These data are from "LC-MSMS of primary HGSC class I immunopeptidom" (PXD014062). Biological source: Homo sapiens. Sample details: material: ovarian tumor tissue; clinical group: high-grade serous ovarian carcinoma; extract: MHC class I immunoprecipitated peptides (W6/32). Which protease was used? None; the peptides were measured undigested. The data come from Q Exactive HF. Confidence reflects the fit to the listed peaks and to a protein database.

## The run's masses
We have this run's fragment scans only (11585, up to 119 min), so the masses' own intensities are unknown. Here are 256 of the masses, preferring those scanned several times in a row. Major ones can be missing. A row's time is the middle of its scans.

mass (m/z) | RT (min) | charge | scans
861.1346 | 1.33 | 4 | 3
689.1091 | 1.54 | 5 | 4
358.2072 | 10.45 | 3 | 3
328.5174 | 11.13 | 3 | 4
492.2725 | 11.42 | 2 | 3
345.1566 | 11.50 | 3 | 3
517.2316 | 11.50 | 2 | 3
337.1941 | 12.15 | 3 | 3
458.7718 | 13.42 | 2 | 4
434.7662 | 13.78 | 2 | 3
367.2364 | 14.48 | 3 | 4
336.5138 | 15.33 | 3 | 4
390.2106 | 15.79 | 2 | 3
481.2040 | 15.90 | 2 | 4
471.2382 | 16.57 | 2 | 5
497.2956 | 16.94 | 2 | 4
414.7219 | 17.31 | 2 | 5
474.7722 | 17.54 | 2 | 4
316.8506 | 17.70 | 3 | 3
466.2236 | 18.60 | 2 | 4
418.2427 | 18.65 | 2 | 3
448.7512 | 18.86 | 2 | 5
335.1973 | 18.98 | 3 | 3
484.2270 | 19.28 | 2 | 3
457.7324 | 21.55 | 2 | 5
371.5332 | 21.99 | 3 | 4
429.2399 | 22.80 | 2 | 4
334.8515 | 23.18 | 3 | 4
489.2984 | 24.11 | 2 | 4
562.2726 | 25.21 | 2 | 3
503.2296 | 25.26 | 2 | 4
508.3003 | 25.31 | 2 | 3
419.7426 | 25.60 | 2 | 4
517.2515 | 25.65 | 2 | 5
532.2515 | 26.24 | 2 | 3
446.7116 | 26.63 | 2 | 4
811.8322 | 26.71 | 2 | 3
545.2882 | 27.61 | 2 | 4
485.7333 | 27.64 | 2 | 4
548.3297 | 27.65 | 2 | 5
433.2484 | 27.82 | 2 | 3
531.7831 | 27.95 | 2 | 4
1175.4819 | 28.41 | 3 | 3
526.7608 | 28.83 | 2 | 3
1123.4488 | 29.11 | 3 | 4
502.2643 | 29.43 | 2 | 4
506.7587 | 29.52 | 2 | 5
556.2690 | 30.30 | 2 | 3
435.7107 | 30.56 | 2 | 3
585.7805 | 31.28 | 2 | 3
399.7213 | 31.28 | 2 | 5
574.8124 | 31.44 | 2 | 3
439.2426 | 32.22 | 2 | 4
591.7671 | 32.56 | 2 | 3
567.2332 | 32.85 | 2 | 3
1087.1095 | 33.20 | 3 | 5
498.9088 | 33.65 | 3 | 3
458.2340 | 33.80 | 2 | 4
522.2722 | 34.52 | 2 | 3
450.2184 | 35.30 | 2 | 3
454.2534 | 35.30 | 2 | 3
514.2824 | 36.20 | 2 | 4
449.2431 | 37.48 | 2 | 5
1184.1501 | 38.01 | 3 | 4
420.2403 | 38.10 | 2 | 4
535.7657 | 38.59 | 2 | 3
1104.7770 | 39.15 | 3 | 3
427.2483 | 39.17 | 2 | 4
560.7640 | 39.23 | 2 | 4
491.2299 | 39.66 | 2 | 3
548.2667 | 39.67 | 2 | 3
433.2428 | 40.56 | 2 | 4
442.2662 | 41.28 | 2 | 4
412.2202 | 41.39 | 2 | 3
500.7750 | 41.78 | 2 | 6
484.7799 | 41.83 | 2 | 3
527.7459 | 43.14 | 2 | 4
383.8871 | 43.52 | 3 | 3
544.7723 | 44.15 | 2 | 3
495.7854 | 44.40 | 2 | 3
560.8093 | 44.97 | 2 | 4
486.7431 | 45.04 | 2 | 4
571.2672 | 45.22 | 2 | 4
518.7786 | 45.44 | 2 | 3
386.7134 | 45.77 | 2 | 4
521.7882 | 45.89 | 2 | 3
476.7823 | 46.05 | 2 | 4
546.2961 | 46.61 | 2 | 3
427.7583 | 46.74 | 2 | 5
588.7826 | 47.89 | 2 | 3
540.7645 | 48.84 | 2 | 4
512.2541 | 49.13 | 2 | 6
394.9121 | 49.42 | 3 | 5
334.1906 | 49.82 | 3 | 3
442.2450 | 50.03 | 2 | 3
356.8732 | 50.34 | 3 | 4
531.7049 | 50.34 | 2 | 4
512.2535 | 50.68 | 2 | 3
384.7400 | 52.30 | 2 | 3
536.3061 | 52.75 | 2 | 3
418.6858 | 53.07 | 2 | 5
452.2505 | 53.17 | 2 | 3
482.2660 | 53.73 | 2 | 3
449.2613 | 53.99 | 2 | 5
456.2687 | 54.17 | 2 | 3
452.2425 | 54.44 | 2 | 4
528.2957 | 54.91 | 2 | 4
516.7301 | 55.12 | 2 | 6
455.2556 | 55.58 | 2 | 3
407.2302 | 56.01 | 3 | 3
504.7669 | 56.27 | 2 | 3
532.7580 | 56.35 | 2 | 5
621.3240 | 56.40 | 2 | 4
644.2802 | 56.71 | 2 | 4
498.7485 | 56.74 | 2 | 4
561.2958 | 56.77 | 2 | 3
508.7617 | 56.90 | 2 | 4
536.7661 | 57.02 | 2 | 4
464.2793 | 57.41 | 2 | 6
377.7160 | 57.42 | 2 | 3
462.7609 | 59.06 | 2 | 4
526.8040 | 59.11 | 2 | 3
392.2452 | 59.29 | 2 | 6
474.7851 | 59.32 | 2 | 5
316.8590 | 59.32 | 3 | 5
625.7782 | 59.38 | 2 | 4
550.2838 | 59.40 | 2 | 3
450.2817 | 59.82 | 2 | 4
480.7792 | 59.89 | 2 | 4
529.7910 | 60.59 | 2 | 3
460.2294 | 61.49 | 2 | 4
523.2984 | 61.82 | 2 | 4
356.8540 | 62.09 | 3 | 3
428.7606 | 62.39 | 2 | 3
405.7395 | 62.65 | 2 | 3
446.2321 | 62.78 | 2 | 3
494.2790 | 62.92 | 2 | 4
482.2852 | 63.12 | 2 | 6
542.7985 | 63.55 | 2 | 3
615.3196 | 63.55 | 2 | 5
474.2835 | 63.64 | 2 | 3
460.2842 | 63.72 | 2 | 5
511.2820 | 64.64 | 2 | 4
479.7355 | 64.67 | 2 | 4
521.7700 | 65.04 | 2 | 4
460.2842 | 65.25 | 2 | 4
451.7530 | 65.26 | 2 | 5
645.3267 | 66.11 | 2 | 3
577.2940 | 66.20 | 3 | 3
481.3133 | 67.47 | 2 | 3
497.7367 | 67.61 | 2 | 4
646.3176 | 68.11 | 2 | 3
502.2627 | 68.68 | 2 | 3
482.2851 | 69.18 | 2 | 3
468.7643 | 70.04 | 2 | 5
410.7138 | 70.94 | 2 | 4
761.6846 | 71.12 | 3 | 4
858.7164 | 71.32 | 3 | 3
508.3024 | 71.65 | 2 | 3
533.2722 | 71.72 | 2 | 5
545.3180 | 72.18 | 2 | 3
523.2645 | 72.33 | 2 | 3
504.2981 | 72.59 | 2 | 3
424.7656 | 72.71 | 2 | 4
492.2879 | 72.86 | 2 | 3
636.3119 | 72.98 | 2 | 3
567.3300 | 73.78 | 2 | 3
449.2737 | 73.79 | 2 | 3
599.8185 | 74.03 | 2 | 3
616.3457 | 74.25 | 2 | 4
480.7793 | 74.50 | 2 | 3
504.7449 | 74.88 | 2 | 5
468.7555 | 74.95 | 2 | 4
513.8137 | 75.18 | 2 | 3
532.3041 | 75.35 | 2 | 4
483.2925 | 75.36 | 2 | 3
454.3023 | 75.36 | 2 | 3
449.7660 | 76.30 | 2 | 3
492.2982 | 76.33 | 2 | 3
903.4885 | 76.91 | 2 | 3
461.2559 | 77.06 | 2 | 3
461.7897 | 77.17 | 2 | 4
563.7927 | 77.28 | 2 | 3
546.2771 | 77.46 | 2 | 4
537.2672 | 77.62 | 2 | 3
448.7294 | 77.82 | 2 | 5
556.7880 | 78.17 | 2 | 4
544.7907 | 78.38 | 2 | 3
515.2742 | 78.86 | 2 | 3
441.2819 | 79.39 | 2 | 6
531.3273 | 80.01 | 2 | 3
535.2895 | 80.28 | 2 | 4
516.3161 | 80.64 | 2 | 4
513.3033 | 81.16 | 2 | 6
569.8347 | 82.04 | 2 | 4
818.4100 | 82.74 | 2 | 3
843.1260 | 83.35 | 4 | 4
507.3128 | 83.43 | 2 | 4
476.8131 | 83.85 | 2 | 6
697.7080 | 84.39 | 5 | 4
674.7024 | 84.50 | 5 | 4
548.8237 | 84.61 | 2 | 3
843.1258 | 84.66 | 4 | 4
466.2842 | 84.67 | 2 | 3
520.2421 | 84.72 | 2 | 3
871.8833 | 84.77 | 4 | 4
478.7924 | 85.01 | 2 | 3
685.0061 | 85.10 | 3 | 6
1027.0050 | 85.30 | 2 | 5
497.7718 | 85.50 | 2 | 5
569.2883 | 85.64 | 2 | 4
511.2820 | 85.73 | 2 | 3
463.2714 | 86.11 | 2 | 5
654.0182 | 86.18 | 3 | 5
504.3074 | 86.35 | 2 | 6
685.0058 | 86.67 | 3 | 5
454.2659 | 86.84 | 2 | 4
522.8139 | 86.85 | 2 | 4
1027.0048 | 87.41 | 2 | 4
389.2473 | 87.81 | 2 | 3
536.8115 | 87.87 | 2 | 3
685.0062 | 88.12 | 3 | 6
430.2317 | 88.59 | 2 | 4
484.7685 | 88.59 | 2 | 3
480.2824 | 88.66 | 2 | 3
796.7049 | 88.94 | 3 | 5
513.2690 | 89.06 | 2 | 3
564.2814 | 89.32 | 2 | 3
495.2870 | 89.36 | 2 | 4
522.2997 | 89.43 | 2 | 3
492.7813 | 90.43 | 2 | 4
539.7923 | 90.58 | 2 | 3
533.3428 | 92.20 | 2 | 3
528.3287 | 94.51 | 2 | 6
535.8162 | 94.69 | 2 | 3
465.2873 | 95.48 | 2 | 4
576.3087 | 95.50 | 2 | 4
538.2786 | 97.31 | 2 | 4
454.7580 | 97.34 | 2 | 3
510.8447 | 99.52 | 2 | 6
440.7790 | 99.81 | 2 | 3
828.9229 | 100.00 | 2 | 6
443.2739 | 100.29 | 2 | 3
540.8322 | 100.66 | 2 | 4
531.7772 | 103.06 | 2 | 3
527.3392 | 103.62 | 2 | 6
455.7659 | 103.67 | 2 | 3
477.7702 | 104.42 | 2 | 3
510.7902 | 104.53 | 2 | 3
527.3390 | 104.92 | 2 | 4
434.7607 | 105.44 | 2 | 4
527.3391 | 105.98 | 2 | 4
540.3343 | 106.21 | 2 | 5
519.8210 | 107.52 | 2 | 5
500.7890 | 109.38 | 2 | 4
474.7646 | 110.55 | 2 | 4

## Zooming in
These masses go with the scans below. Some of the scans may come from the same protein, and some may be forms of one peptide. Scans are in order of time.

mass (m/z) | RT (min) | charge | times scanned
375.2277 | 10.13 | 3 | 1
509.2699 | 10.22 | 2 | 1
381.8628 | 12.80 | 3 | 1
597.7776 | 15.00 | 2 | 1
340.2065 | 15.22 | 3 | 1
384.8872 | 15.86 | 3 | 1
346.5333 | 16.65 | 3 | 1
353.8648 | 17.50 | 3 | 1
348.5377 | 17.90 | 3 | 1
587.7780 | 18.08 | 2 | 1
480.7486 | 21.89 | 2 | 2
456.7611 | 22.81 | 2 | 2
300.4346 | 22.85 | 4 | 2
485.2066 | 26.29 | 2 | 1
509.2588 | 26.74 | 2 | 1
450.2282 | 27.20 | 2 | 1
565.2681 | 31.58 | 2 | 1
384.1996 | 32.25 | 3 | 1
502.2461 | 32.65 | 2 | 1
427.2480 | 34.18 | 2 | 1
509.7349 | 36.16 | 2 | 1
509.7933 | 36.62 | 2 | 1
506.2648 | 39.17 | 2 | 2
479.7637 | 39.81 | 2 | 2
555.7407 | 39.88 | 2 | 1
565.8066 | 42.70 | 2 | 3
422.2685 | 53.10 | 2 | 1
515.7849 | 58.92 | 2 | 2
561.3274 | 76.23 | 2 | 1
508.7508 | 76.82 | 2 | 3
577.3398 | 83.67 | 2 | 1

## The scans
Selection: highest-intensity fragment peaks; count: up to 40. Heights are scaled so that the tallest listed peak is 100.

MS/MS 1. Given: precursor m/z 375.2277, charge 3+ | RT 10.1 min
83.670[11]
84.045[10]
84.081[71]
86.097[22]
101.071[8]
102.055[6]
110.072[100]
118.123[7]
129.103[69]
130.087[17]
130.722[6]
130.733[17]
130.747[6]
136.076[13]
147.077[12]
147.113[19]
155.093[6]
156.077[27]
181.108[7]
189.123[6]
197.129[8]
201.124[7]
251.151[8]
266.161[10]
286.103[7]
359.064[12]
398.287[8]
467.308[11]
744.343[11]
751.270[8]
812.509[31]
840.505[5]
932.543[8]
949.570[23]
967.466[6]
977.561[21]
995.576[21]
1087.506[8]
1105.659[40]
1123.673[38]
What it could be:
- RIKSNQIHK | 90%
Protein: E3 ubiquitin-protein ligase BRE1A (RNF20, Q5VTR2)
Annotation: 110.072 -> H immonium, 84.081 -> K-NH3 immonium, 129.103 -> y1-H2O, 1123.673 -> p, 812.509 -> a7, 949.570 -> y8-H2O, 86.097 -> L/I immonium, 977.561 -> b8, 147.113 -> y1, 130.087 -> y1-NH3, 467.308 -> b4-H2O, 84.045 -> Q-NH3 immonium, 266.161 -> y2-H2O, 398.287 -> b3, 101.071 -> Q immonium, 840.505 -> b7

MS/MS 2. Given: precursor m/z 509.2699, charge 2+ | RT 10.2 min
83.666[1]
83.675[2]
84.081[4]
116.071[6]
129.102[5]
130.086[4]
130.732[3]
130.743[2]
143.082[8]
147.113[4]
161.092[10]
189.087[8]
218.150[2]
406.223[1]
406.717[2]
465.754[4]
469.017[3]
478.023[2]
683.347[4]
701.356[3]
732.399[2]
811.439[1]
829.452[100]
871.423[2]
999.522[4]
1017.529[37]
What it could be:
- STPSRPSSAK | 99%
Protein: Microtubule-associated protein RP/EB family member 2 (MAPRE2, Q15555)
Annotation: 829.452 -> y8, 1017.529 -> p, 161.092 -> a2, 189.087 -> b2, 129.102 -> y1-H2O, 84.081 -> K-NH3 immonium, 147.113 -> y1, 465.754 -> y9²⁺, 130.086 -> y1-NH3, 732.399 -> y7, 871.423 -> b9, 406.717 -> y8-NH3²⁺, 218.150 -> y2, 811.439 -> y8-H2O, 406.223 -> y8-H2O²⁺

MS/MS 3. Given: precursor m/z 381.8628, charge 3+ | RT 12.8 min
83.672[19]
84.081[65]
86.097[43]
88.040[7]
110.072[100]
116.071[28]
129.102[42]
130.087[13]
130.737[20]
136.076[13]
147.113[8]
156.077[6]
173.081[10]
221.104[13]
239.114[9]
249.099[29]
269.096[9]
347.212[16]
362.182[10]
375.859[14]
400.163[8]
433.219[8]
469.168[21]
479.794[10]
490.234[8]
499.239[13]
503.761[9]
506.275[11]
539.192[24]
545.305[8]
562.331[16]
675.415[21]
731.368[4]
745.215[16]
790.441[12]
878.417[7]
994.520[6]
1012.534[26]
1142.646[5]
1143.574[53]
What it could be:
- HTDDLTRASK | 99%
Protein: TRPM8 channel-associated factor 1 (TCAF1, Q9Y4C2)
Annotation: 110.072 -> H immonium, 84.081 -> K-NH3 immonium, 1143.574 -> p, 86.097 -> L/I immonium, 129.102 -> y1-H2O, 675.415 -> y6, 469.168 -> b4, 562.331 -> y5, 375.859 -> p-H2O³⁺, 130.087 -> y1-NH3, 499.239 -> b9²⁺, 221.104 -> b2-H2O, 790.441 -> y7, 503.761 -> y9²⁺, 239.114 -> b2, 545.305 -> y5-NH3, 147.113 -> y1, 490.234 -> b9-H2O²⁺, 88.040 -> D immonium

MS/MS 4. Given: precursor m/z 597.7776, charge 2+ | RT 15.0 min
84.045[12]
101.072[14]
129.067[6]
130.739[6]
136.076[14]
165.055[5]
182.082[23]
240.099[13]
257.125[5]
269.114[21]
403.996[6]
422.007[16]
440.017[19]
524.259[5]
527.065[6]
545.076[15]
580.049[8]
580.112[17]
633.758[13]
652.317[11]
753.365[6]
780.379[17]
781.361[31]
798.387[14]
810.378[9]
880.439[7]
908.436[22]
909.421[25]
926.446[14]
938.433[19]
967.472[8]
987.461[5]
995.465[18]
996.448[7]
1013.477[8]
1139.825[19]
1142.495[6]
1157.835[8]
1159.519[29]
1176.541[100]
What it could be:
- QQQRQEQSY | 99%
Protein: Perilipin-3 (PLIN3, O60664)
Annotation: 781.361 -> b6-NH3, 909.421 -> b7-NH3, 182.082 -> y1, 908.436 -> b7-H2O, 269.114 -> y2, 938.433 -> y7, 995.465 -> b8-H2O, 780.379 -> b6-H2O, 136.076 -> Y immonium, 101.072 -> a1, 926.446 -> b7, 798.387 -> b6, 240.099 -> b2-NH3, 84.045 -> E-H2O immonium, 652.317 -> b5-NH3, 810.378 -> y6, 1013.477 -> b8, 996.448 -> b8-NH3, 257.125 -> b2, 524.259 -> b4-NH3

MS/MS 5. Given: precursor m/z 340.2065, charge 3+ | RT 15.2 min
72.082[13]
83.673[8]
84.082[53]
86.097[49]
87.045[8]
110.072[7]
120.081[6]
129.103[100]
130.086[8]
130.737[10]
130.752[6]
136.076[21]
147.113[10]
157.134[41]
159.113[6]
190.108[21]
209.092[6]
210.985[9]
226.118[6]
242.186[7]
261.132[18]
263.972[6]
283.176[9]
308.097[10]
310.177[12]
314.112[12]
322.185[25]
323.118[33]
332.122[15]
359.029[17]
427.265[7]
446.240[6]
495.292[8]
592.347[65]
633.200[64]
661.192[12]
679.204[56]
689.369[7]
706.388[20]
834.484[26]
What it could be:
- ALKNPGKYK | 99%
Protein: S-formylglutathione hydrolase (ESD, P10768)
Annotation: 129.103 -> y1-H2O, 592.347 -> y5, 84.082 -> K-NH3 immonium, 86.097 -> L/I immonium, 157.134 -> a2, 834.484 -> y7, 136.076 -> Y immonium, 706.388 -> y6, 310.177 -> y2, 147.113 -> y1, 283.176 -> internal PGK, 495.292 -> y4, 130.086 -> y1-NH3, 689.369 -> y6-NH3, 427.265 -> b4, 446.240 -> internal PGKY

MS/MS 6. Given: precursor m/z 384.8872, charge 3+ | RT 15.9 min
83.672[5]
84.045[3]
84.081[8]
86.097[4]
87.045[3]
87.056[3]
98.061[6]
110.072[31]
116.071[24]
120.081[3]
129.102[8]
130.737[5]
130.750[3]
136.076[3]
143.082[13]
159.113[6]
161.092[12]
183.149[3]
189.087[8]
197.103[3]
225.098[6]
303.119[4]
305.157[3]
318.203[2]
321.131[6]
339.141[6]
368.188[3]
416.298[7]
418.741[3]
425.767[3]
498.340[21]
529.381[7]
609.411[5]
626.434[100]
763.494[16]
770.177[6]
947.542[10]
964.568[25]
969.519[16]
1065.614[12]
What it could be:
- STNSHPILRK | 99%
Protein: F-box only protein 11 (FBXO11, Q86XK2)
Annotation: 626.434 -> y5, 110.072 -> H immonium, 964.568 -> y8, 763.494 -> y6, 1065.614 -> y9, 161.092 -> a2, 947.542 -> y8-NH3, 129.102 -> y1-H2O, 189.087 -> b2, 84.081 -> K-NH3 immonium, 416.298 -> y3, 529.381 -> y4, 339.141 -> internal NSH, 321.131 -> internal NSH-H2O, 225.098 -> internal SH, 609.411 -> y5-NH3, 86.097 -> L/I immonium, 425.767 -> y7²⁺, 197.103 -> internal SH-CO, 87.056 -> N immonium

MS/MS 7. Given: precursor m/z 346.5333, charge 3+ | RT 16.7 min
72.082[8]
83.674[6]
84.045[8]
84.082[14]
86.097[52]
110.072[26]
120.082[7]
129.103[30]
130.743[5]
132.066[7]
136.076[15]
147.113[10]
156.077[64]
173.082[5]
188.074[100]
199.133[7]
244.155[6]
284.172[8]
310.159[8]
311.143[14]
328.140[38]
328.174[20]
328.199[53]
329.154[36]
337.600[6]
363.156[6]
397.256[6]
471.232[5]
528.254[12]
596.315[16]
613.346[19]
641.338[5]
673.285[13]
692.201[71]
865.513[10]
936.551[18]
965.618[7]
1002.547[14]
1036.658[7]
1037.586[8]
What it could be:
- GQREGLIKH | 98%
Protein: Inositol polyphosphate 5-phosphatase OCRL (OCRL, Q01968)
Annotation: 156.077 -> y1, 86.097 -> L/I immonium, 110.072 -> H immonium, 613.346 -> a6, 84.082 -> K-NH3 immonium, 528.254 -> b5, 1037.586 -> p, 284.172 -> y2, 84.045 -> E-H2O immonium, 199.133 -> y3²⁺, 397.256 -> y3, 471.232 -> b4, 641.338 -> b6

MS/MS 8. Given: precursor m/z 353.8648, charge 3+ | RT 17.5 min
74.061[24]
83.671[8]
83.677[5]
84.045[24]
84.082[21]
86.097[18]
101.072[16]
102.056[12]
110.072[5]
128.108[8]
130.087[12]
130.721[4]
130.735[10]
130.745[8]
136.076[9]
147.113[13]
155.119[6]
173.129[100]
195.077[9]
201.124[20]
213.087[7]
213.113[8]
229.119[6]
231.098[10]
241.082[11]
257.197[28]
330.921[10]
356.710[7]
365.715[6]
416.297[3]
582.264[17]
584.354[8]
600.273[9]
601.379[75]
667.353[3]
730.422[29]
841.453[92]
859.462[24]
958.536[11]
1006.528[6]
What it could be:
- TVEEGQRLK | 99%
Protein: Misshapen-like kinase 1 (MINK1, Q8N4C8) (or a close relative)
Annotation: 173.129 -> a2, 841.453 -> y7-H2O, 601.379 -> y5, 730.422 -> y6, 859.462 -> y7, 84.045 -> E-H2O immonium, 74.061 -> y1²⁺, 84.082 -> K-NH3 immonium, 201.124 -> b2, 86.097 -> L/I immonium, 101.072 -> Q immonium, 147.113 -> y1, 102.056 -> E immonium, 130.087 -> y1-NH3, 958.536 -> y8, 584.354 -> y5-NH3, 356.710 -> y6-H2O²⁺, 229.119 -> internal VE, 365.715 -> y6²⁺, 416.297 -> y3

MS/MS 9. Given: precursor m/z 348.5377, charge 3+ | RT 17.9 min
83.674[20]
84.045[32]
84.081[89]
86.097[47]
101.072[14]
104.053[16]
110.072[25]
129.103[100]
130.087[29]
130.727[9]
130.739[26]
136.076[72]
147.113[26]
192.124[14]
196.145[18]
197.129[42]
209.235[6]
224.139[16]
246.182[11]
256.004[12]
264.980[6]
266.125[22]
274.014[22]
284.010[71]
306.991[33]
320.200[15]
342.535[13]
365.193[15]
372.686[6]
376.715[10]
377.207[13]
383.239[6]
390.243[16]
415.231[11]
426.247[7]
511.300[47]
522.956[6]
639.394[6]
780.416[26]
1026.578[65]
What it could be:
- QLYKGAHVK | 99%
Protein: F-box only protein 11 (FBXO11, Q86XK2)
Annotation: 129.103 -> y1-H2O, 84.081 -> K-NH3 immonium, 136.076 -> Y immonium, 511.300 -> y5, 86.097 -> L/I immonium, 84.045 -> Q-NH3 immonium, 130.087 -> y1-NH3, 147.113 -> y1, 780.416 -> b7-H2O, 110.072 -> H immonium, 266.125 -> internal GAH, 224.139 -> b2-H2O, 320.200 -> y6²⁺, 365.193 -> internal GAHV, 101.072 -> a1, 192.124 -> y3²⁺, 342.535 -> p-H2O³⁺, 246.182 -> y2, 639.394 -> y6, 383.239 -> y3

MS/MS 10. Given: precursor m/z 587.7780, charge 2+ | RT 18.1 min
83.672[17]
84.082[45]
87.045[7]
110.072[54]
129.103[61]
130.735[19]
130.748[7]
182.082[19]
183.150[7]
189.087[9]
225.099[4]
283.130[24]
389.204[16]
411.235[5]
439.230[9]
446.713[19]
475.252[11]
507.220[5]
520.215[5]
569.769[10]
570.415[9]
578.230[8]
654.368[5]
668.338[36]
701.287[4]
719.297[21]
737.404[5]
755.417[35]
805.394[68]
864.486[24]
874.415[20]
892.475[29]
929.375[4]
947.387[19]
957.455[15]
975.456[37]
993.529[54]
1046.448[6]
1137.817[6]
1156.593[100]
What it could be:
- KVNNPDHSTY | 99%
Protein: Mitogen-activated protein kinase kinase kinase kinase 3 (MAP4K3, Q8IVH8)
Annotation: 805.394 -> b7, 110.072 -> H immonium, 84.082 -> K-NH3 immonium, 975.456 -> b9-H2O, 668.338 -> b6, 283.130 -> y2, 719.297 -> y6, 874.415 -> b8-H2O, 947.387 -> y8, 182.082 -> y1, 446.713 -> b8²⁺, 439.230 -> b4-NH3, 189.087 -> internal ST, 1046.448 -> y9, 507.220 -> y4, 701.287 -> y6-H2O, 225.099 -> internal HS, 929.375 -> y8-H2O
Apparently also in the isolation window: RIQQQTHTY (2+, m/z 587.80): 654.368 -> b5, 755.417 -> b6, 892.475 -> b7, 993.529 -> b8

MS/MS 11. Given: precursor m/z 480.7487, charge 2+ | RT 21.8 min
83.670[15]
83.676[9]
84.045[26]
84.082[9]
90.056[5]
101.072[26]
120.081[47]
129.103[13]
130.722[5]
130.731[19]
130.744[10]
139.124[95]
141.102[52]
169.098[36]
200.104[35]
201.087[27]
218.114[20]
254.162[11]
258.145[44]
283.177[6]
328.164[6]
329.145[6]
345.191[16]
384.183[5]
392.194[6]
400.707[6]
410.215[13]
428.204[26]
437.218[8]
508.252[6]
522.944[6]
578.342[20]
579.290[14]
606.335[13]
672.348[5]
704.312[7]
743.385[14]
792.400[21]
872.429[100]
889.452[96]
What it could be:
- APGKNFQQA | 98%
Protein: Apoptosis-stimulating of p53 protein 2 (TP53BP2, Q13625)
Annotation: 872.429 -> y8-NH3, 889.452 -> y8, 141.102 -> a2, 120.081 -> F immonium, 169.098 -> b2, 200.104 -> y2-H2O, 201.087 -> y2-NH3, 84.045 -> Q-NH3 immonium, 101.072 -> Q immonium, 792.400 -> y7, 218.114 -> y2, 743.385 -> b7, 84.082 -> K-NH3 immonium, 283.177 -> internal PGK, 328.164 -> y3-H2O, 329.145 -> y3-NH3, 672.348 -> internal PGKNFQ, 90.056 -> y1

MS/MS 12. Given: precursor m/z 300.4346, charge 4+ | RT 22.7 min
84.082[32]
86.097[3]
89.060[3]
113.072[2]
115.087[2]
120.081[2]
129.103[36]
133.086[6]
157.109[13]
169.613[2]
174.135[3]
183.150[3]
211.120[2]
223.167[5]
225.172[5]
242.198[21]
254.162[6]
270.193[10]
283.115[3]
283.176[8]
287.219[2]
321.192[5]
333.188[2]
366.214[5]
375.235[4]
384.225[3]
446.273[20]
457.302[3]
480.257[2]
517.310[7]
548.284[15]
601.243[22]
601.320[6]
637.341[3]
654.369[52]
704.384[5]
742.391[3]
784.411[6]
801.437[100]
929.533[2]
What it could be:
- RIKPRPERF | 99%
Protein: RNA polymerase II subunit A C-terminal domain phosphatase SSU72 (SSU72, Q9NP77)
Annotation: 801.437 -> y6, 84.082 -> K-NH3 immonium, 242.198 -> a2, 548.284 -> y4, 270.193 -> b2, 784.411 -> y6-NH3, 704.384 -> y5, 86.097 -> L/I immonium, 929.533 -> y7, 120.081 -> F immonium, 480.257 -> internal PRPE

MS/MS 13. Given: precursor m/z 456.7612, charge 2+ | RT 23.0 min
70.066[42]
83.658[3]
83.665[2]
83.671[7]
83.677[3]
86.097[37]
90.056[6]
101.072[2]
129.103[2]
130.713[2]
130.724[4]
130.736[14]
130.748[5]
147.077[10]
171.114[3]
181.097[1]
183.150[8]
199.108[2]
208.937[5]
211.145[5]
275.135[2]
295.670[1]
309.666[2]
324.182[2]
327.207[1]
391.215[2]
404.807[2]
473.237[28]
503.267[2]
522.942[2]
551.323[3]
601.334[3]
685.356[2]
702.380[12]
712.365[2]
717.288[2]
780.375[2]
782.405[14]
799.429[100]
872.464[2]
What it could be:
- LPTKPTQGA | 99%
Protein: Putative lipid scramblase CLPTM1 (CLPTM1, O96005)
Annotation: 799.429 -> y8, 70.066 -> P immonium, 86.097 -> L/I immonium, 473.237 -> y5, 782.405 -> y8-NH3, 702.380 -> y7, 147.077 -> y2, 183.150 -> a2, 90.056 -> y1, 211.145 -> b2, 601.334 -> y6, 171.114 -> internal PT-CO, 391.215 -> y8-H2O²⁺, 199.108 -> internal PT, 685.356 -> y7-NH3, 275.135 -> y3, 101.072 -> Q immonium, 327.207 -> internal PTK, 181.097 -> internal PT-H2O

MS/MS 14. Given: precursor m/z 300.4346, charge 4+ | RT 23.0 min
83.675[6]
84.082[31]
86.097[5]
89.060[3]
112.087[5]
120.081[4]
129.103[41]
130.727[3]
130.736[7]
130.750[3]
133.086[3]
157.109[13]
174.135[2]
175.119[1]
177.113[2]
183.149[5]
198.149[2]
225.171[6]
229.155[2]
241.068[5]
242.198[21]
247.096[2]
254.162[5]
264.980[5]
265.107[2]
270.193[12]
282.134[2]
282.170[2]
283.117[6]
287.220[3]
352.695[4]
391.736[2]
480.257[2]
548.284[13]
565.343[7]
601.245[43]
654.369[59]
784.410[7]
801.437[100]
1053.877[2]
The same precursor as scan 12 and at about the same time. Shared peaks include that scan's b2, y4 and y6.
What it could be:
- RIKPRPERF | 99%
Protein: RNA polymerase II subunit A C-terminal domain phosphatase SSU72 (SSU72, Q9NP77)
Annotation: 801.437 -> y6, 84.082 -> K-NH3 immonium, 242.198 -> a2, 548.284 -> y4, 270.193 -> b2, 784.410 -> y6-NH3, 112.087 -> R-NH3 immonium, 86.097 -> L/I immonium, 120.081 -> F immonium, 352.695 -> y5²⁺, 480.257 -> internal PRPE

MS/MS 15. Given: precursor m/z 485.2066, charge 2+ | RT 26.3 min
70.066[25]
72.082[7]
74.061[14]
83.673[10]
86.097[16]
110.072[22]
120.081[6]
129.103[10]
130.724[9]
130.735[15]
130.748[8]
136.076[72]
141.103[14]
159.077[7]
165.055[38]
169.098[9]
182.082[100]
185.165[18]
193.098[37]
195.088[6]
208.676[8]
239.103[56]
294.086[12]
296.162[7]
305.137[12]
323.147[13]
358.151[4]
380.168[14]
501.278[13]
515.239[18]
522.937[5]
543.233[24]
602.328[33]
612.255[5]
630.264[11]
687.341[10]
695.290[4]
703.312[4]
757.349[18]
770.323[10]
What it could be:
- GQHGYSTGY | 99%
Protein: Ubiquitin-associated protein 2 (UBAP2, Q5T6F2)
Annotation: 182.082 -> y1, 136.076 -> Y immonium, 239.103 -> y2, 543.233 -> b5, 110.072 -> H immonium, 515.239 -> a5, 380.168 -> b4, 74.061 -> T immonium, 323.147 -> b3, 305.137 -> b3-H2O, 630.264 -> b6, 770.323 -> b8-H2O, 159.077 -> internal TG, 195.088 -> internal HG, 612.255 -> b6-H2O, 358.151 -> internal HGY

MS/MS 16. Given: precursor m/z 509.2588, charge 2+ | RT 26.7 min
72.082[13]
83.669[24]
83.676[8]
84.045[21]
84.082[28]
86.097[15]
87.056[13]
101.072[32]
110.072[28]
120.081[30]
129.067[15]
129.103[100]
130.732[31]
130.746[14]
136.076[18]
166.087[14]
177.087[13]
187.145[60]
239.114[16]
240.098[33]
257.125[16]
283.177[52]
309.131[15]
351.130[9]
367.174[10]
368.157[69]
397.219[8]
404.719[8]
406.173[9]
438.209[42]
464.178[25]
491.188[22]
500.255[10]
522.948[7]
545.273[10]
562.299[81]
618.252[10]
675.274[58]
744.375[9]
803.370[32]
What it could be:
- QQQAPGKNF | 90%
Protein: Apoptosis-stimulating of p53 protein 2 (TP53BP2, Q13625)
Annotation: 562.299 -> y5, 368.157 -> b3-NH3, 283.177 -> internal PGK, 438.209 -> b4-H2O, 240.098 -> b2-NH3, 101.072 -> a1, 120.081 -> F immonium, 84.082 -> K-NH3 immonium, 84.045 -> Q-NH3 immonium, 257.125 -> b2, 239.114 -> b2-H2O, 166.087 -> y1, 87.056 -> N immonium, 545.273 -> y5-NH3, 500.255 -> p-H2O²⁺, 367.174 -> b3-H2O, 744.375 -> y7-NH3, 397.219 -> internal PGKN
Apparently also in the isolation window: TLKGPDSHY (2+, m/z 509.25): 406.173 -> y3, 618.252 -> y5, 675.274 -> y6, 803.370 -> y7

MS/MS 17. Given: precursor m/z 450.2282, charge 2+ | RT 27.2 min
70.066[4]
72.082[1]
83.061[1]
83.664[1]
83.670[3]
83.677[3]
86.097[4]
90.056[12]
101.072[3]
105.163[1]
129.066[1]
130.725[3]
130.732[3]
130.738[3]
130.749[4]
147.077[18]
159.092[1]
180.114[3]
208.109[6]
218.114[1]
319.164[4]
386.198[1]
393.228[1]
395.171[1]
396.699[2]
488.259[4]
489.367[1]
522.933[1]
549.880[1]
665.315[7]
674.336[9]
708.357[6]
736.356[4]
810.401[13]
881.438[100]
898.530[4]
What it could be:
- QPWRGGAGA | 99%
Protein: snRNA-activating protein complex subunit 4 (SNAPC4, Q5SXM2)
Annotation: 147.077 -> y2, 810.401 -> b8, 90.056 -> y1, 674.336 -> y7, 665.315 -> b6-NH3, 208.109 -> b2-H2O, 736.356 -> b7-NH3, 488.259 -> y6, 70.066 -> P immonium, 101.072 -> a1, 396.699 -> b8-H2O²⁺, 129.066 -> y2-H2O, 159.092 -> W immonium, 386.198 -> y8²⁺, 395.171 -> b3-NH3, 218.114 -> y3

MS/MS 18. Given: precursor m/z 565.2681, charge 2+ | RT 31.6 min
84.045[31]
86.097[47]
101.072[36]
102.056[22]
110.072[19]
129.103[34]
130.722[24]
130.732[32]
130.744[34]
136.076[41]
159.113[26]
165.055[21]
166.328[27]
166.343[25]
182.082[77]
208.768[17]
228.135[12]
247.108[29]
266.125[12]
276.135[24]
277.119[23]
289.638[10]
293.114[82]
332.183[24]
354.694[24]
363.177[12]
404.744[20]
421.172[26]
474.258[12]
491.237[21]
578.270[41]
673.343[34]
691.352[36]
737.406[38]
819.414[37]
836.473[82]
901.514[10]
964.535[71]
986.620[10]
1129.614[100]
What it could be:
- PQHQSIQEY | 99%
Protein: Calcium uptake protein 2, mitochondrial (MICU2, Q8IYU8)
Annotation: 293.114 -> y2-H2O, 182.082 -> y1, 86.097 -> L/I immonium, 578.270 -> b5, 136.076 -> Y immonium, 819.414 -> b7, 101.072 -> Q immonium, 691.352 -> b6, 673.343 -> b6-H2O, 84.045 -> E-H2O immonium, 421.172 -> y3-H2O, 102.056 -> E immonium, 491.237 -> b4, 110.072 -> H immonium, 363.177 -> b3, 289.638 -> b5²⁺

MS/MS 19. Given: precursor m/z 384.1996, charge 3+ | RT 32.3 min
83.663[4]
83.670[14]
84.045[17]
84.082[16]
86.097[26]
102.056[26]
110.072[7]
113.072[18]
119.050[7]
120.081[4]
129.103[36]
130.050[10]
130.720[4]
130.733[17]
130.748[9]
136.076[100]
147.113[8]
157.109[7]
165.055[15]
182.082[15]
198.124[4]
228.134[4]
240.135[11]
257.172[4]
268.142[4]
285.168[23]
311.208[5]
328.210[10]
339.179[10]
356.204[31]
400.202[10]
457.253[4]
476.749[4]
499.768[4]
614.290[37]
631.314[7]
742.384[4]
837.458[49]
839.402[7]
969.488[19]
What it could be:
- RQAEEKLNY | 99%
Protein: Stathmin-3 (STMN3, Q9NZ72)
Annotation: 136.076 -> Y immonium, 837.458 -> b7-H2O, 614.290 -> b5, 356.204 -> b3, 86.097 -> L/I immonium, 102.056 -> E immonium, 285.168 -> b2, 84.045 -> E-H2O immonium, 84.082 -> K-NH3 immonium, 182.082 -> y1, 328.210 -> a3, 339.179 -> b3-NH3, 476.749 -> b8-NH3²⁺, 268.142 -> b2-NH3, 228.134 -> internal LN, 257.172 -> a2, 742.384 -> b6

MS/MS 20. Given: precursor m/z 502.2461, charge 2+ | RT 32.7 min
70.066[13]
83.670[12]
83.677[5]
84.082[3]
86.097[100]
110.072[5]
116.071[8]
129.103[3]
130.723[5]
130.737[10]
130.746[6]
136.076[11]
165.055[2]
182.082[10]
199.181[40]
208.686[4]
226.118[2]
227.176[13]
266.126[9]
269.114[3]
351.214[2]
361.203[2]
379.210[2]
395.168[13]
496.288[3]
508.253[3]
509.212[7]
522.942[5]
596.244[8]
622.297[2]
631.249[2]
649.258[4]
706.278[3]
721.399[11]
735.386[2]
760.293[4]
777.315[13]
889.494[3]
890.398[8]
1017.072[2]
What it could be:
- ILAGHENSY | 99%
Protein: Mitogen-activated protein kinase kinase kinase kinase 3 (MAP4K3, Q8IVH8) (or a close relative)
Annotation: 86.097 -> L/I immonium, 199.181 -> a2, 227.176 -> b2, 777.315 -> y7, 395.168 -> internal AGHE, 136.076 -> Y immonium, 182.082 -> y1, 266.126 -> internal AGH, 890.398 -> y8, 110.072 -> H immonium, 649.258 -> y5, 760.293 -> y7-NH3, 269.114 -> y2, 706.278 -> y6, 735.386 -> b7, 379.210 -> internal LAGH, 631.249 -> y5-H2O

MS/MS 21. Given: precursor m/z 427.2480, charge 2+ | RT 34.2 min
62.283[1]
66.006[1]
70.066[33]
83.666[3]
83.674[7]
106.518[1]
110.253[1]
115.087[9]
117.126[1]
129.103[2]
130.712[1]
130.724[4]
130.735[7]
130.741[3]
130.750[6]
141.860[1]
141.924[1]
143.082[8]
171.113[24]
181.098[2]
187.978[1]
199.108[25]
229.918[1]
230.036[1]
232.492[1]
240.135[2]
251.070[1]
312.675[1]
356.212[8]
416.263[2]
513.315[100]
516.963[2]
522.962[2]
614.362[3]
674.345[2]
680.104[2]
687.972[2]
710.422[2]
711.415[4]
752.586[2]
What it could be:
- AAPTPGRAL | 99%
Protein: SH3 and PX domain-containing protein 2B (SH3PXD2B, A1X283)
Annotation: 513.315 -> y5, 70.066 -> P immonium, 199.108 -> internal PT, 171.113 -> internal PT-CO, 115.087 -> a2, 356.212 -> y7²⁺, 143.082 -> b2, 711.415 -> y7, 614.362 -> y6, 416.263 -> y4, 240.135 -> b3, 181.098 -> internal PT-H2O

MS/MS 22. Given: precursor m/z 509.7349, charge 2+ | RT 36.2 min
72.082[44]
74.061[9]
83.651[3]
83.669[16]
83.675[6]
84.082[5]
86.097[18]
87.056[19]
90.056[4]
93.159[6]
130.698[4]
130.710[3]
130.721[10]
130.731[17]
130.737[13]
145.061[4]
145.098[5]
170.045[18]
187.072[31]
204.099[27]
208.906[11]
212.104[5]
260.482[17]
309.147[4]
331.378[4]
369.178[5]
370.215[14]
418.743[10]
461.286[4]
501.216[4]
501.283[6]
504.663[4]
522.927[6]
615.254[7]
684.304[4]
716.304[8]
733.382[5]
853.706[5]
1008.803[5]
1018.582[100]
What it could be:
- SPNMANTVNA | 99%
Protein: E3 ubiquitin-protein ligase HUWE1 (HUWE1, Q7Z6Z7)
Annotation: 72.082 -> V immonium, 187.072 -> y2-NH3, 204.099 -> y2, 87.056 -> N immonium, 74.061 -> T immonium, 716.304 -> b7, 615.254 -> b6, 501.216 -> b5, 90.056 -> y1

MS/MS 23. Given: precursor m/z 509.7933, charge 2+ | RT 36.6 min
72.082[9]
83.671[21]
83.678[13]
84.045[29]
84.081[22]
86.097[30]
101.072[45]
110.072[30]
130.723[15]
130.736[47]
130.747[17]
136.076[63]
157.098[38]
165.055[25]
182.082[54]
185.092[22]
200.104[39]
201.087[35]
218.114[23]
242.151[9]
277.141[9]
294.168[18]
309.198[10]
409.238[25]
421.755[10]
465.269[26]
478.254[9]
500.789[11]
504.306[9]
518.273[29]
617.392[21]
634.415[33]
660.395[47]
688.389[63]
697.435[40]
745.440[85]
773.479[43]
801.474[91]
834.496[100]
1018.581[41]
What it could be:
- SPHRPILQA | 99%
Protein: Fibroblast growth factor receptor 1 (FGFR1, P11362) (or a close relative)
Annotation: 834.496 -> y7, 801.474 -> b7, 688.389 -> b6, 660.395 -> a6, 101.072 -> Q immonium, 773.479 -> a7, 1018.581 -> p, 697.435 -> y6, 200.104 -> y2-H2O, 157.098 -> a2, 201.087 -> y2-NH3, 86.097 -> L/I immonium, 110.072 -> H immonium, 84.045 -> Q-NH3 immonium, 465.269 -> b8²⁺, 409.238 -> y7-NH3²⁺, 218.114 -> y2, 185.092 -> b2, 294.168 -> internal HR, 500.789 -> p-H2O²⁺, 478.254 -> b4, 504.306 -> internal HRPI, 242.151 -> internal LQ

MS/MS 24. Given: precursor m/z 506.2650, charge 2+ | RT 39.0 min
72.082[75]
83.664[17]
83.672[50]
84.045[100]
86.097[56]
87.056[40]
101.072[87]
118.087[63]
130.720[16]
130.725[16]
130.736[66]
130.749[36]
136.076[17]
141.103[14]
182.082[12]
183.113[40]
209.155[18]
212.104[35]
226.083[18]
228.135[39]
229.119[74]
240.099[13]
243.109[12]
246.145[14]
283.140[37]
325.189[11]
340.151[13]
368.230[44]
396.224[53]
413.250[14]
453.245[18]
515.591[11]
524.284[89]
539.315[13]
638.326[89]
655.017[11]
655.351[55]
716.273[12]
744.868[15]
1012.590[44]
What it could be:
- APNLQNQQV | 99%
Protein: Transcription factor Sp1 (SP1, P08047)
Annotation: 84.045 -> Q-NH3 immonium, 524.284 -> b5, 638.326 -> b6, 101.072 -> Q immonium, 72.082 -> V immonium, 229.119 -> y2-NH3, 118.087 -> y1, 86.097 -> L/I immonium, 396.224 -> b4, 368.230 -> a4, 87.056 -> N immonium, 228.135 -> y2-H2O, 283.140 -> b3, 453.245 -> internal PNLQ, 141.103 -> a2, 246.145 -> y2, 325.189 -> internal PNL

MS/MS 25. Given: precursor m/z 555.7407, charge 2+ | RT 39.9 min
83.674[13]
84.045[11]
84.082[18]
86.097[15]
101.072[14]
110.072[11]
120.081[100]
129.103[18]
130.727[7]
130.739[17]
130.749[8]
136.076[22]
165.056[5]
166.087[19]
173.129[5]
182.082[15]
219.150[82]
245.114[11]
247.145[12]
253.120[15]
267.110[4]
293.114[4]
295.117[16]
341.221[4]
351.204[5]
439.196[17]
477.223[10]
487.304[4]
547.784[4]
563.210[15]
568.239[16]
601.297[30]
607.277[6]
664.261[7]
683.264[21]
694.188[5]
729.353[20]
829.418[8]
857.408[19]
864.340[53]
What it could be:
- FVAETHEDY | 99%
Protein: Arf-GAP with SH3 domain, ANK repeat and PH domain-containing protein 2 (ASAP2, O43150)
Annotation: 120.081 -> F immonium, 219.150 -> a2, 864.340 -> y7, 136.076 -> Y immonium, 439.196 -> internal AETH, 563.210 -> y4, 182.082 -> y1, 247.145 -> b2, 84.045 -> E-H2O immonium, 110.072 -> H immonium, 664.261 -> y5, 267.110 -> internal HE

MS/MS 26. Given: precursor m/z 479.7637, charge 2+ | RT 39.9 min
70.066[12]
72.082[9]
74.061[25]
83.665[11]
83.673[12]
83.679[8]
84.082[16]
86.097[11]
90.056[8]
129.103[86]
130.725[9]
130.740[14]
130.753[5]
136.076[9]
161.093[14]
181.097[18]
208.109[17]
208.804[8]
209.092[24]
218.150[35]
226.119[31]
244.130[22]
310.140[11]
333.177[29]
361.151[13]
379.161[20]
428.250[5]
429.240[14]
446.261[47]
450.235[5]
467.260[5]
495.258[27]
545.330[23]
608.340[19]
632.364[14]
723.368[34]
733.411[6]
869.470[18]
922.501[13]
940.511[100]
What it could be:
- QPTSVLDKA | 99%
Protein: Protein DEPP1 (DEPP1, Q9NTK1)
Annotation: 446.261 -> y4, 218.150 -> y2, 723.368 -> b7-H2O, 226.119 -> b2, 333.177 -> y3, 495.258 -> b5-H2O, 74.061 -> T immonium, 209.092 -> b2-NH3, 545.330 -> y5, 244.130 -> internal DK, 608.340 -> b6-H2O, 869.470 -> b8, 208.109 -> b2-H2O, 84.082 -> K-NH3 immonium, 632.364 -> y6, 70.066 -> P immonium, 86.097 -> L/I immonium, 310.140 -> b3-NH3, 72.082 -> V immonium, 90.056 -> y1, 733.411 -> y7, 428.250 -> y4-H2O

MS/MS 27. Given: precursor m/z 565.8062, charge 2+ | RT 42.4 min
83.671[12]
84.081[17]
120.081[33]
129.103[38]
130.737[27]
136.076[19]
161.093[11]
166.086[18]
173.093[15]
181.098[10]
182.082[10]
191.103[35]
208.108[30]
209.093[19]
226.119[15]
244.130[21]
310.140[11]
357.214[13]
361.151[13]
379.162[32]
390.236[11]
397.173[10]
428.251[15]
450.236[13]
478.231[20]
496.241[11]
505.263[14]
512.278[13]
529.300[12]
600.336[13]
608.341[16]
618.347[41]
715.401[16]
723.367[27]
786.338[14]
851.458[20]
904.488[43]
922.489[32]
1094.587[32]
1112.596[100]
Compared with scan 26, the neutral mass is about 172.09 Da heavier. Shared peaks include scan 26's b2. Shifted by that mass: scan 26's y2 to 390.236 (y4 here), y3 to 505.263 (y5 here), y4 to 618.347 (y6 here).
What it could be:
- QPTSVLDKATA | 99%
Protein: Protein DEPP1 (DEPP1, Q9NTK1)
Annotation: 618.347 -> y6, 191.103 -> y2, 208.108 -> b2-H2O, 723.367 -> b7-H2O, 244.130 -> y3-H2O, 851.458 -> b8-H2O, 209.093 -> b2-NH3, 84.081 -> K-NH3 immonium, 608.341 -> b6-H2O, 173.093 -> y2-H2O, 226.119 -> b2, 428.251 -> internal LDKA, 505.263 -> y5, 512.278 -> b10-H2O²⁺, 357.214 -> internal LDK, 600.336 -> y6-H2O, 496.241 -> b5-NH3, 310.140 -> b3-NH3, 390.236 -> y4, 397.173 -> b4-NH3

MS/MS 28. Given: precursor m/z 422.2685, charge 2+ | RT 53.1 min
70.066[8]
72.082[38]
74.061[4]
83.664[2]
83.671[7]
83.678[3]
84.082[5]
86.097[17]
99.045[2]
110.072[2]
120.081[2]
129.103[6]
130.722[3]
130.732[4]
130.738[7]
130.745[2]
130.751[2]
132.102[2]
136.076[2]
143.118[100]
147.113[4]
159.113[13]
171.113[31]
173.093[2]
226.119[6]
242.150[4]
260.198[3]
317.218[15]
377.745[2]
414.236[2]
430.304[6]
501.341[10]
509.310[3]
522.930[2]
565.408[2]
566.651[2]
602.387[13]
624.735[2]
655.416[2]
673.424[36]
What it could be:
- AVATALGLK | 99%
Protein: Sideroflexin-3 (SFXN3, Q9BWM7)
Annotation: 143.118 -> a2, 72.082 -> V immonium, 673.424 -> y7, 171.113 -> b2, 86.097 -> L/I immonium, 317.218 -> y3, 602.387 -> y6, 501.341 -> y5, 129.103 -> y1-H2O, 430.304 -> y4, 84.082 -> K-NH3 immonium, 147.113 -> y1, 242.150 -> b3, 74.061 -> T immonium, 509.310 -> b6-H2O, 260.198 -> y2, 414.236 -> b5, 655.416 -> y7-H2O, 377.745 -> y8-H2O²⁺, 173.093 -> internal AT

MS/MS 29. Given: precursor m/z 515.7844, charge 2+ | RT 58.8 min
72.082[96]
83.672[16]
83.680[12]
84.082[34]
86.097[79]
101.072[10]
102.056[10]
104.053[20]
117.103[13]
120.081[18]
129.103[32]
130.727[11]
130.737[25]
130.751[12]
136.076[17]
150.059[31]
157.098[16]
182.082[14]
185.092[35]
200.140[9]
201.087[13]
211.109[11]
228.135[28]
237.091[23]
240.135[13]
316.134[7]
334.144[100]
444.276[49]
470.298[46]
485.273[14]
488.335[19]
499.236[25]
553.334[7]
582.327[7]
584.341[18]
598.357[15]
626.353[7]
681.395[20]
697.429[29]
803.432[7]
What it could be:
- VQKEVLPSM | 99%
Protein: G1/S-specific cyclin-D1 (CCND1, P24385)
Annotation: 334.144 -> y3, 72.082 -> V immonium, 86.097 -> L/I immonium, 470.298 -> internal KEVL, 185.092 -> internal PS, 84.082 -> K-NH3 immonium, 150.059 -> y1, 697.429 -> b6, 228.135 -> b2, 237.091 -> y2, 104.053 -> M immonium, 584.341 -> b5, 157.098 -> internal PS-CO, 485.273 -> b4, 211.109 -> b2-NH3, 101.072 -> Q immonium, 102.056 -> E immonium, 200.140 -> a2, 316.134 -> y3-H2O, 803.432 -> y7

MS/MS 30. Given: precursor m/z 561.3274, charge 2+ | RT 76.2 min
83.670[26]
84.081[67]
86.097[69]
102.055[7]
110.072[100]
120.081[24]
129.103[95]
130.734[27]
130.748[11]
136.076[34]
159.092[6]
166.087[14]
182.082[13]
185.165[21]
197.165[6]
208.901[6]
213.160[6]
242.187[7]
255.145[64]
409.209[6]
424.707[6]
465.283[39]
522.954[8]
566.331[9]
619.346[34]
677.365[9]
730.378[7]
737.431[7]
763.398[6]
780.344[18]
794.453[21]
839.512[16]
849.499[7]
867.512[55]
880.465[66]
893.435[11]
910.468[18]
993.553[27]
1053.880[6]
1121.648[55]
What it could be:
- KLWQTPLHV | 99%
Protein: Serine/threonine-protein phosphatase 6 regulatory ankyrin repeat subunit C (ANKRD52, Q8NB46)
Annotation: 110.072 -> H immonium, 86.097 -> L/I immonium, 84.081 -> K-NH3 immonium, 880.465 -> y7, 255.145 -> y2, 867.512 -> b7, 1121.648 -> p, 465.283 -> y4, 993.553 -> y8, 839.512 -> a7, 566.331 -> y5, 677.365 -> y6-NH3, 242.187 -> b2, 849.499 -> b7-H2O, 159.092 -> W immonium

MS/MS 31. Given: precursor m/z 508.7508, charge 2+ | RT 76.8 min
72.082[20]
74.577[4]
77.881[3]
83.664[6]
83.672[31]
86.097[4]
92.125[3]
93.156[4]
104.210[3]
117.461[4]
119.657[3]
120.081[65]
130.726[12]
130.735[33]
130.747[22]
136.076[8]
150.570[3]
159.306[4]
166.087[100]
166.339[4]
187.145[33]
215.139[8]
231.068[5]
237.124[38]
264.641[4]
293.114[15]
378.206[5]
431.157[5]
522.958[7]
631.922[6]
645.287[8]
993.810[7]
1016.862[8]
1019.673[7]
What it could be:
- TLYESSVAF | 65%
Protein: Axonemal dynein light intermediate polypeptide 1 (DNALI1, O14645), if the peptide is right
Annotation: 166.087 -> y1, 120.081 -> F immonium, 237.124 -> y2, 187.145 -> a2, 72.082 -> V immonium, 293.114 -> internal YE, 215.139 -> b2, 136.076 -> Y immonium, 378.206 -> b3, 86.097 -> L/I immonium

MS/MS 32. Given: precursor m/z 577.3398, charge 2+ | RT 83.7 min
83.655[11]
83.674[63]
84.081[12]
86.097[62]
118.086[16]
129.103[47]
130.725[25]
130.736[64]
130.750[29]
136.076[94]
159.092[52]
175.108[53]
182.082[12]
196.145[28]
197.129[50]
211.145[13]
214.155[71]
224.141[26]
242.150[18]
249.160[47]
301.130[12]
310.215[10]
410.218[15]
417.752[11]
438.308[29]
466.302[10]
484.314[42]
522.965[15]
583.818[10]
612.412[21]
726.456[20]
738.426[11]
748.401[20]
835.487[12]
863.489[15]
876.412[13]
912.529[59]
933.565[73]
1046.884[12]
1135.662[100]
What it could be:
- QLWNKPLVGV | 99%
Protein: tRNA N6-adenosine threonylcarbamoyltransferase (OSGEP, Q9NPF4)
Annotation: 214.155 -> a2, 86.097 -> L/I immonium, 912.529 -> y8, 175.108 -> y2, 159.092 -> W immonium, 484.314 -> y5, 438.308 -> internal KPLV, 224.141 -> b2-H2O, 612.412 -> y6, 726.456 -> y7, 242.150 -> b2, 118.086 -> y1, 410.218 -> b3-H2O, 84.081 -> K-NH3 immonium, 310.215 -> internal PLV

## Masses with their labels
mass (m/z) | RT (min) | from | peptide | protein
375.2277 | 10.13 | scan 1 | RIKSNQIHK | RNF20
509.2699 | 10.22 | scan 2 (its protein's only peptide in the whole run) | STPSRPSSAK | MAPRE2 (rests on one peptide)
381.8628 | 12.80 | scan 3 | HTDDLTRASK | TCAF1
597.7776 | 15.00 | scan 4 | QQQRQEQSY | PLIN3
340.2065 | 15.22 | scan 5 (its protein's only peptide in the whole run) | ALKNPGKYK | ESD (rests on one peptide)
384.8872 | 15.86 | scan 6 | STNSHPILRK | FBXO11
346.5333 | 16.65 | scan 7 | GQREGLIKH | OCRL
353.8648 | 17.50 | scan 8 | TVEEGQRLK | MINK1 (or a close relative)
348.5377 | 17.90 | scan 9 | QLYKGAHVK | FBXO11
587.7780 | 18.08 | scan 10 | KVNNPDHSTY | MAP4K3
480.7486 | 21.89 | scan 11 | APGKNFQQA | TP53BP2
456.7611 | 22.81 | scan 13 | LPTKPTQGA | CLPTM1
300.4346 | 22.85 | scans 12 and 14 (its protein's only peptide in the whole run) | RIKPRPERF | SSU72 (rests on one peptide)
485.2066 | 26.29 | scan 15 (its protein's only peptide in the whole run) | GQHGYSTGY | UBAP2 (rests on one peptide)
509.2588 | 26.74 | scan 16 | QQQAPGKNF | TP53BP2
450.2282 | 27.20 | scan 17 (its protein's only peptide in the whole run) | QPWRGGAGA | SNAPC4 (rests on one peptide)
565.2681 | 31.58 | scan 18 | PQHQSIQEY | MICU2
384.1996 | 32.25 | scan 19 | RQAEEKLNY | STMN3
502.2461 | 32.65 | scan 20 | ILAGHENSY | MAP4K3 (or a close relative)
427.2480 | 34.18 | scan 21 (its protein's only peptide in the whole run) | AAPTPGRAL | SH3PXD2B (rests on one peptide)
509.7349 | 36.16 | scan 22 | SPNMANTVNA | HUWE1
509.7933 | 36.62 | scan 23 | SPHRPILQA | FGFR1 (or a close relative)
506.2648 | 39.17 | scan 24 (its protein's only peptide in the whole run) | APNLQNQQV | SP1 (rests on one peptide)
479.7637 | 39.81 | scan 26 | QPTSVLDKA | DEPP1
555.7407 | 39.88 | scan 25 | FVAETHEDY | ASAP2
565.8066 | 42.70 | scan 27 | QPTSVLDKATA | DEPP1
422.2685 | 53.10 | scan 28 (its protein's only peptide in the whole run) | AVATALGLK | SFXN3 (rests on one peptide)
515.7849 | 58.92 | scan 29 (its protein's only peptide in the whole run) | VQKEVLPSM | CCND1 (rests on one peptide)
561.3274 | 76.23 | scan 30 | KLWQTPLHV | ANKRD52
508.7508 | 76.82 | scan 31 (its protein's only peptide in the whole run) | TLYESSVAF (uncertain) | DNALI1, if the peptide is right (rests on one peptide)
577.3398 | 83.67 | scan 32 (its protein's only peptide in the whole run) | QLWNKPLVGV | OSGEP (rests on one peptide)

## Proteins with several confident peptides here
- Scans 6 and 9: 2 peptides of F-box only protein 11 (FBXO11, Q86XK2). These scans cover residues 238-246 and 761-770 of its 927 residues.
- Scans 10 and 20: 2 peptides of Mitogen-activated protein kinase kinase kinase kinase 3 (MAP4K3, Q8IVH8). These scans cover residues 288-297 and 886-894 of its 894 residues. 1 of the peptides could also come from a close relative.
- Scans 11 and 16: 2 peptides of Apoptosis-stimulating of p53 protein 2 (TP53BP2, Q13625). These scans cover residues 615-626 of its 1128 residues.
- Scans 26 and 27: 2 peptides of Protein DEPP1 (DEPP1, Q9NTK1). These scans cover residues 49-59 of its 212 residues.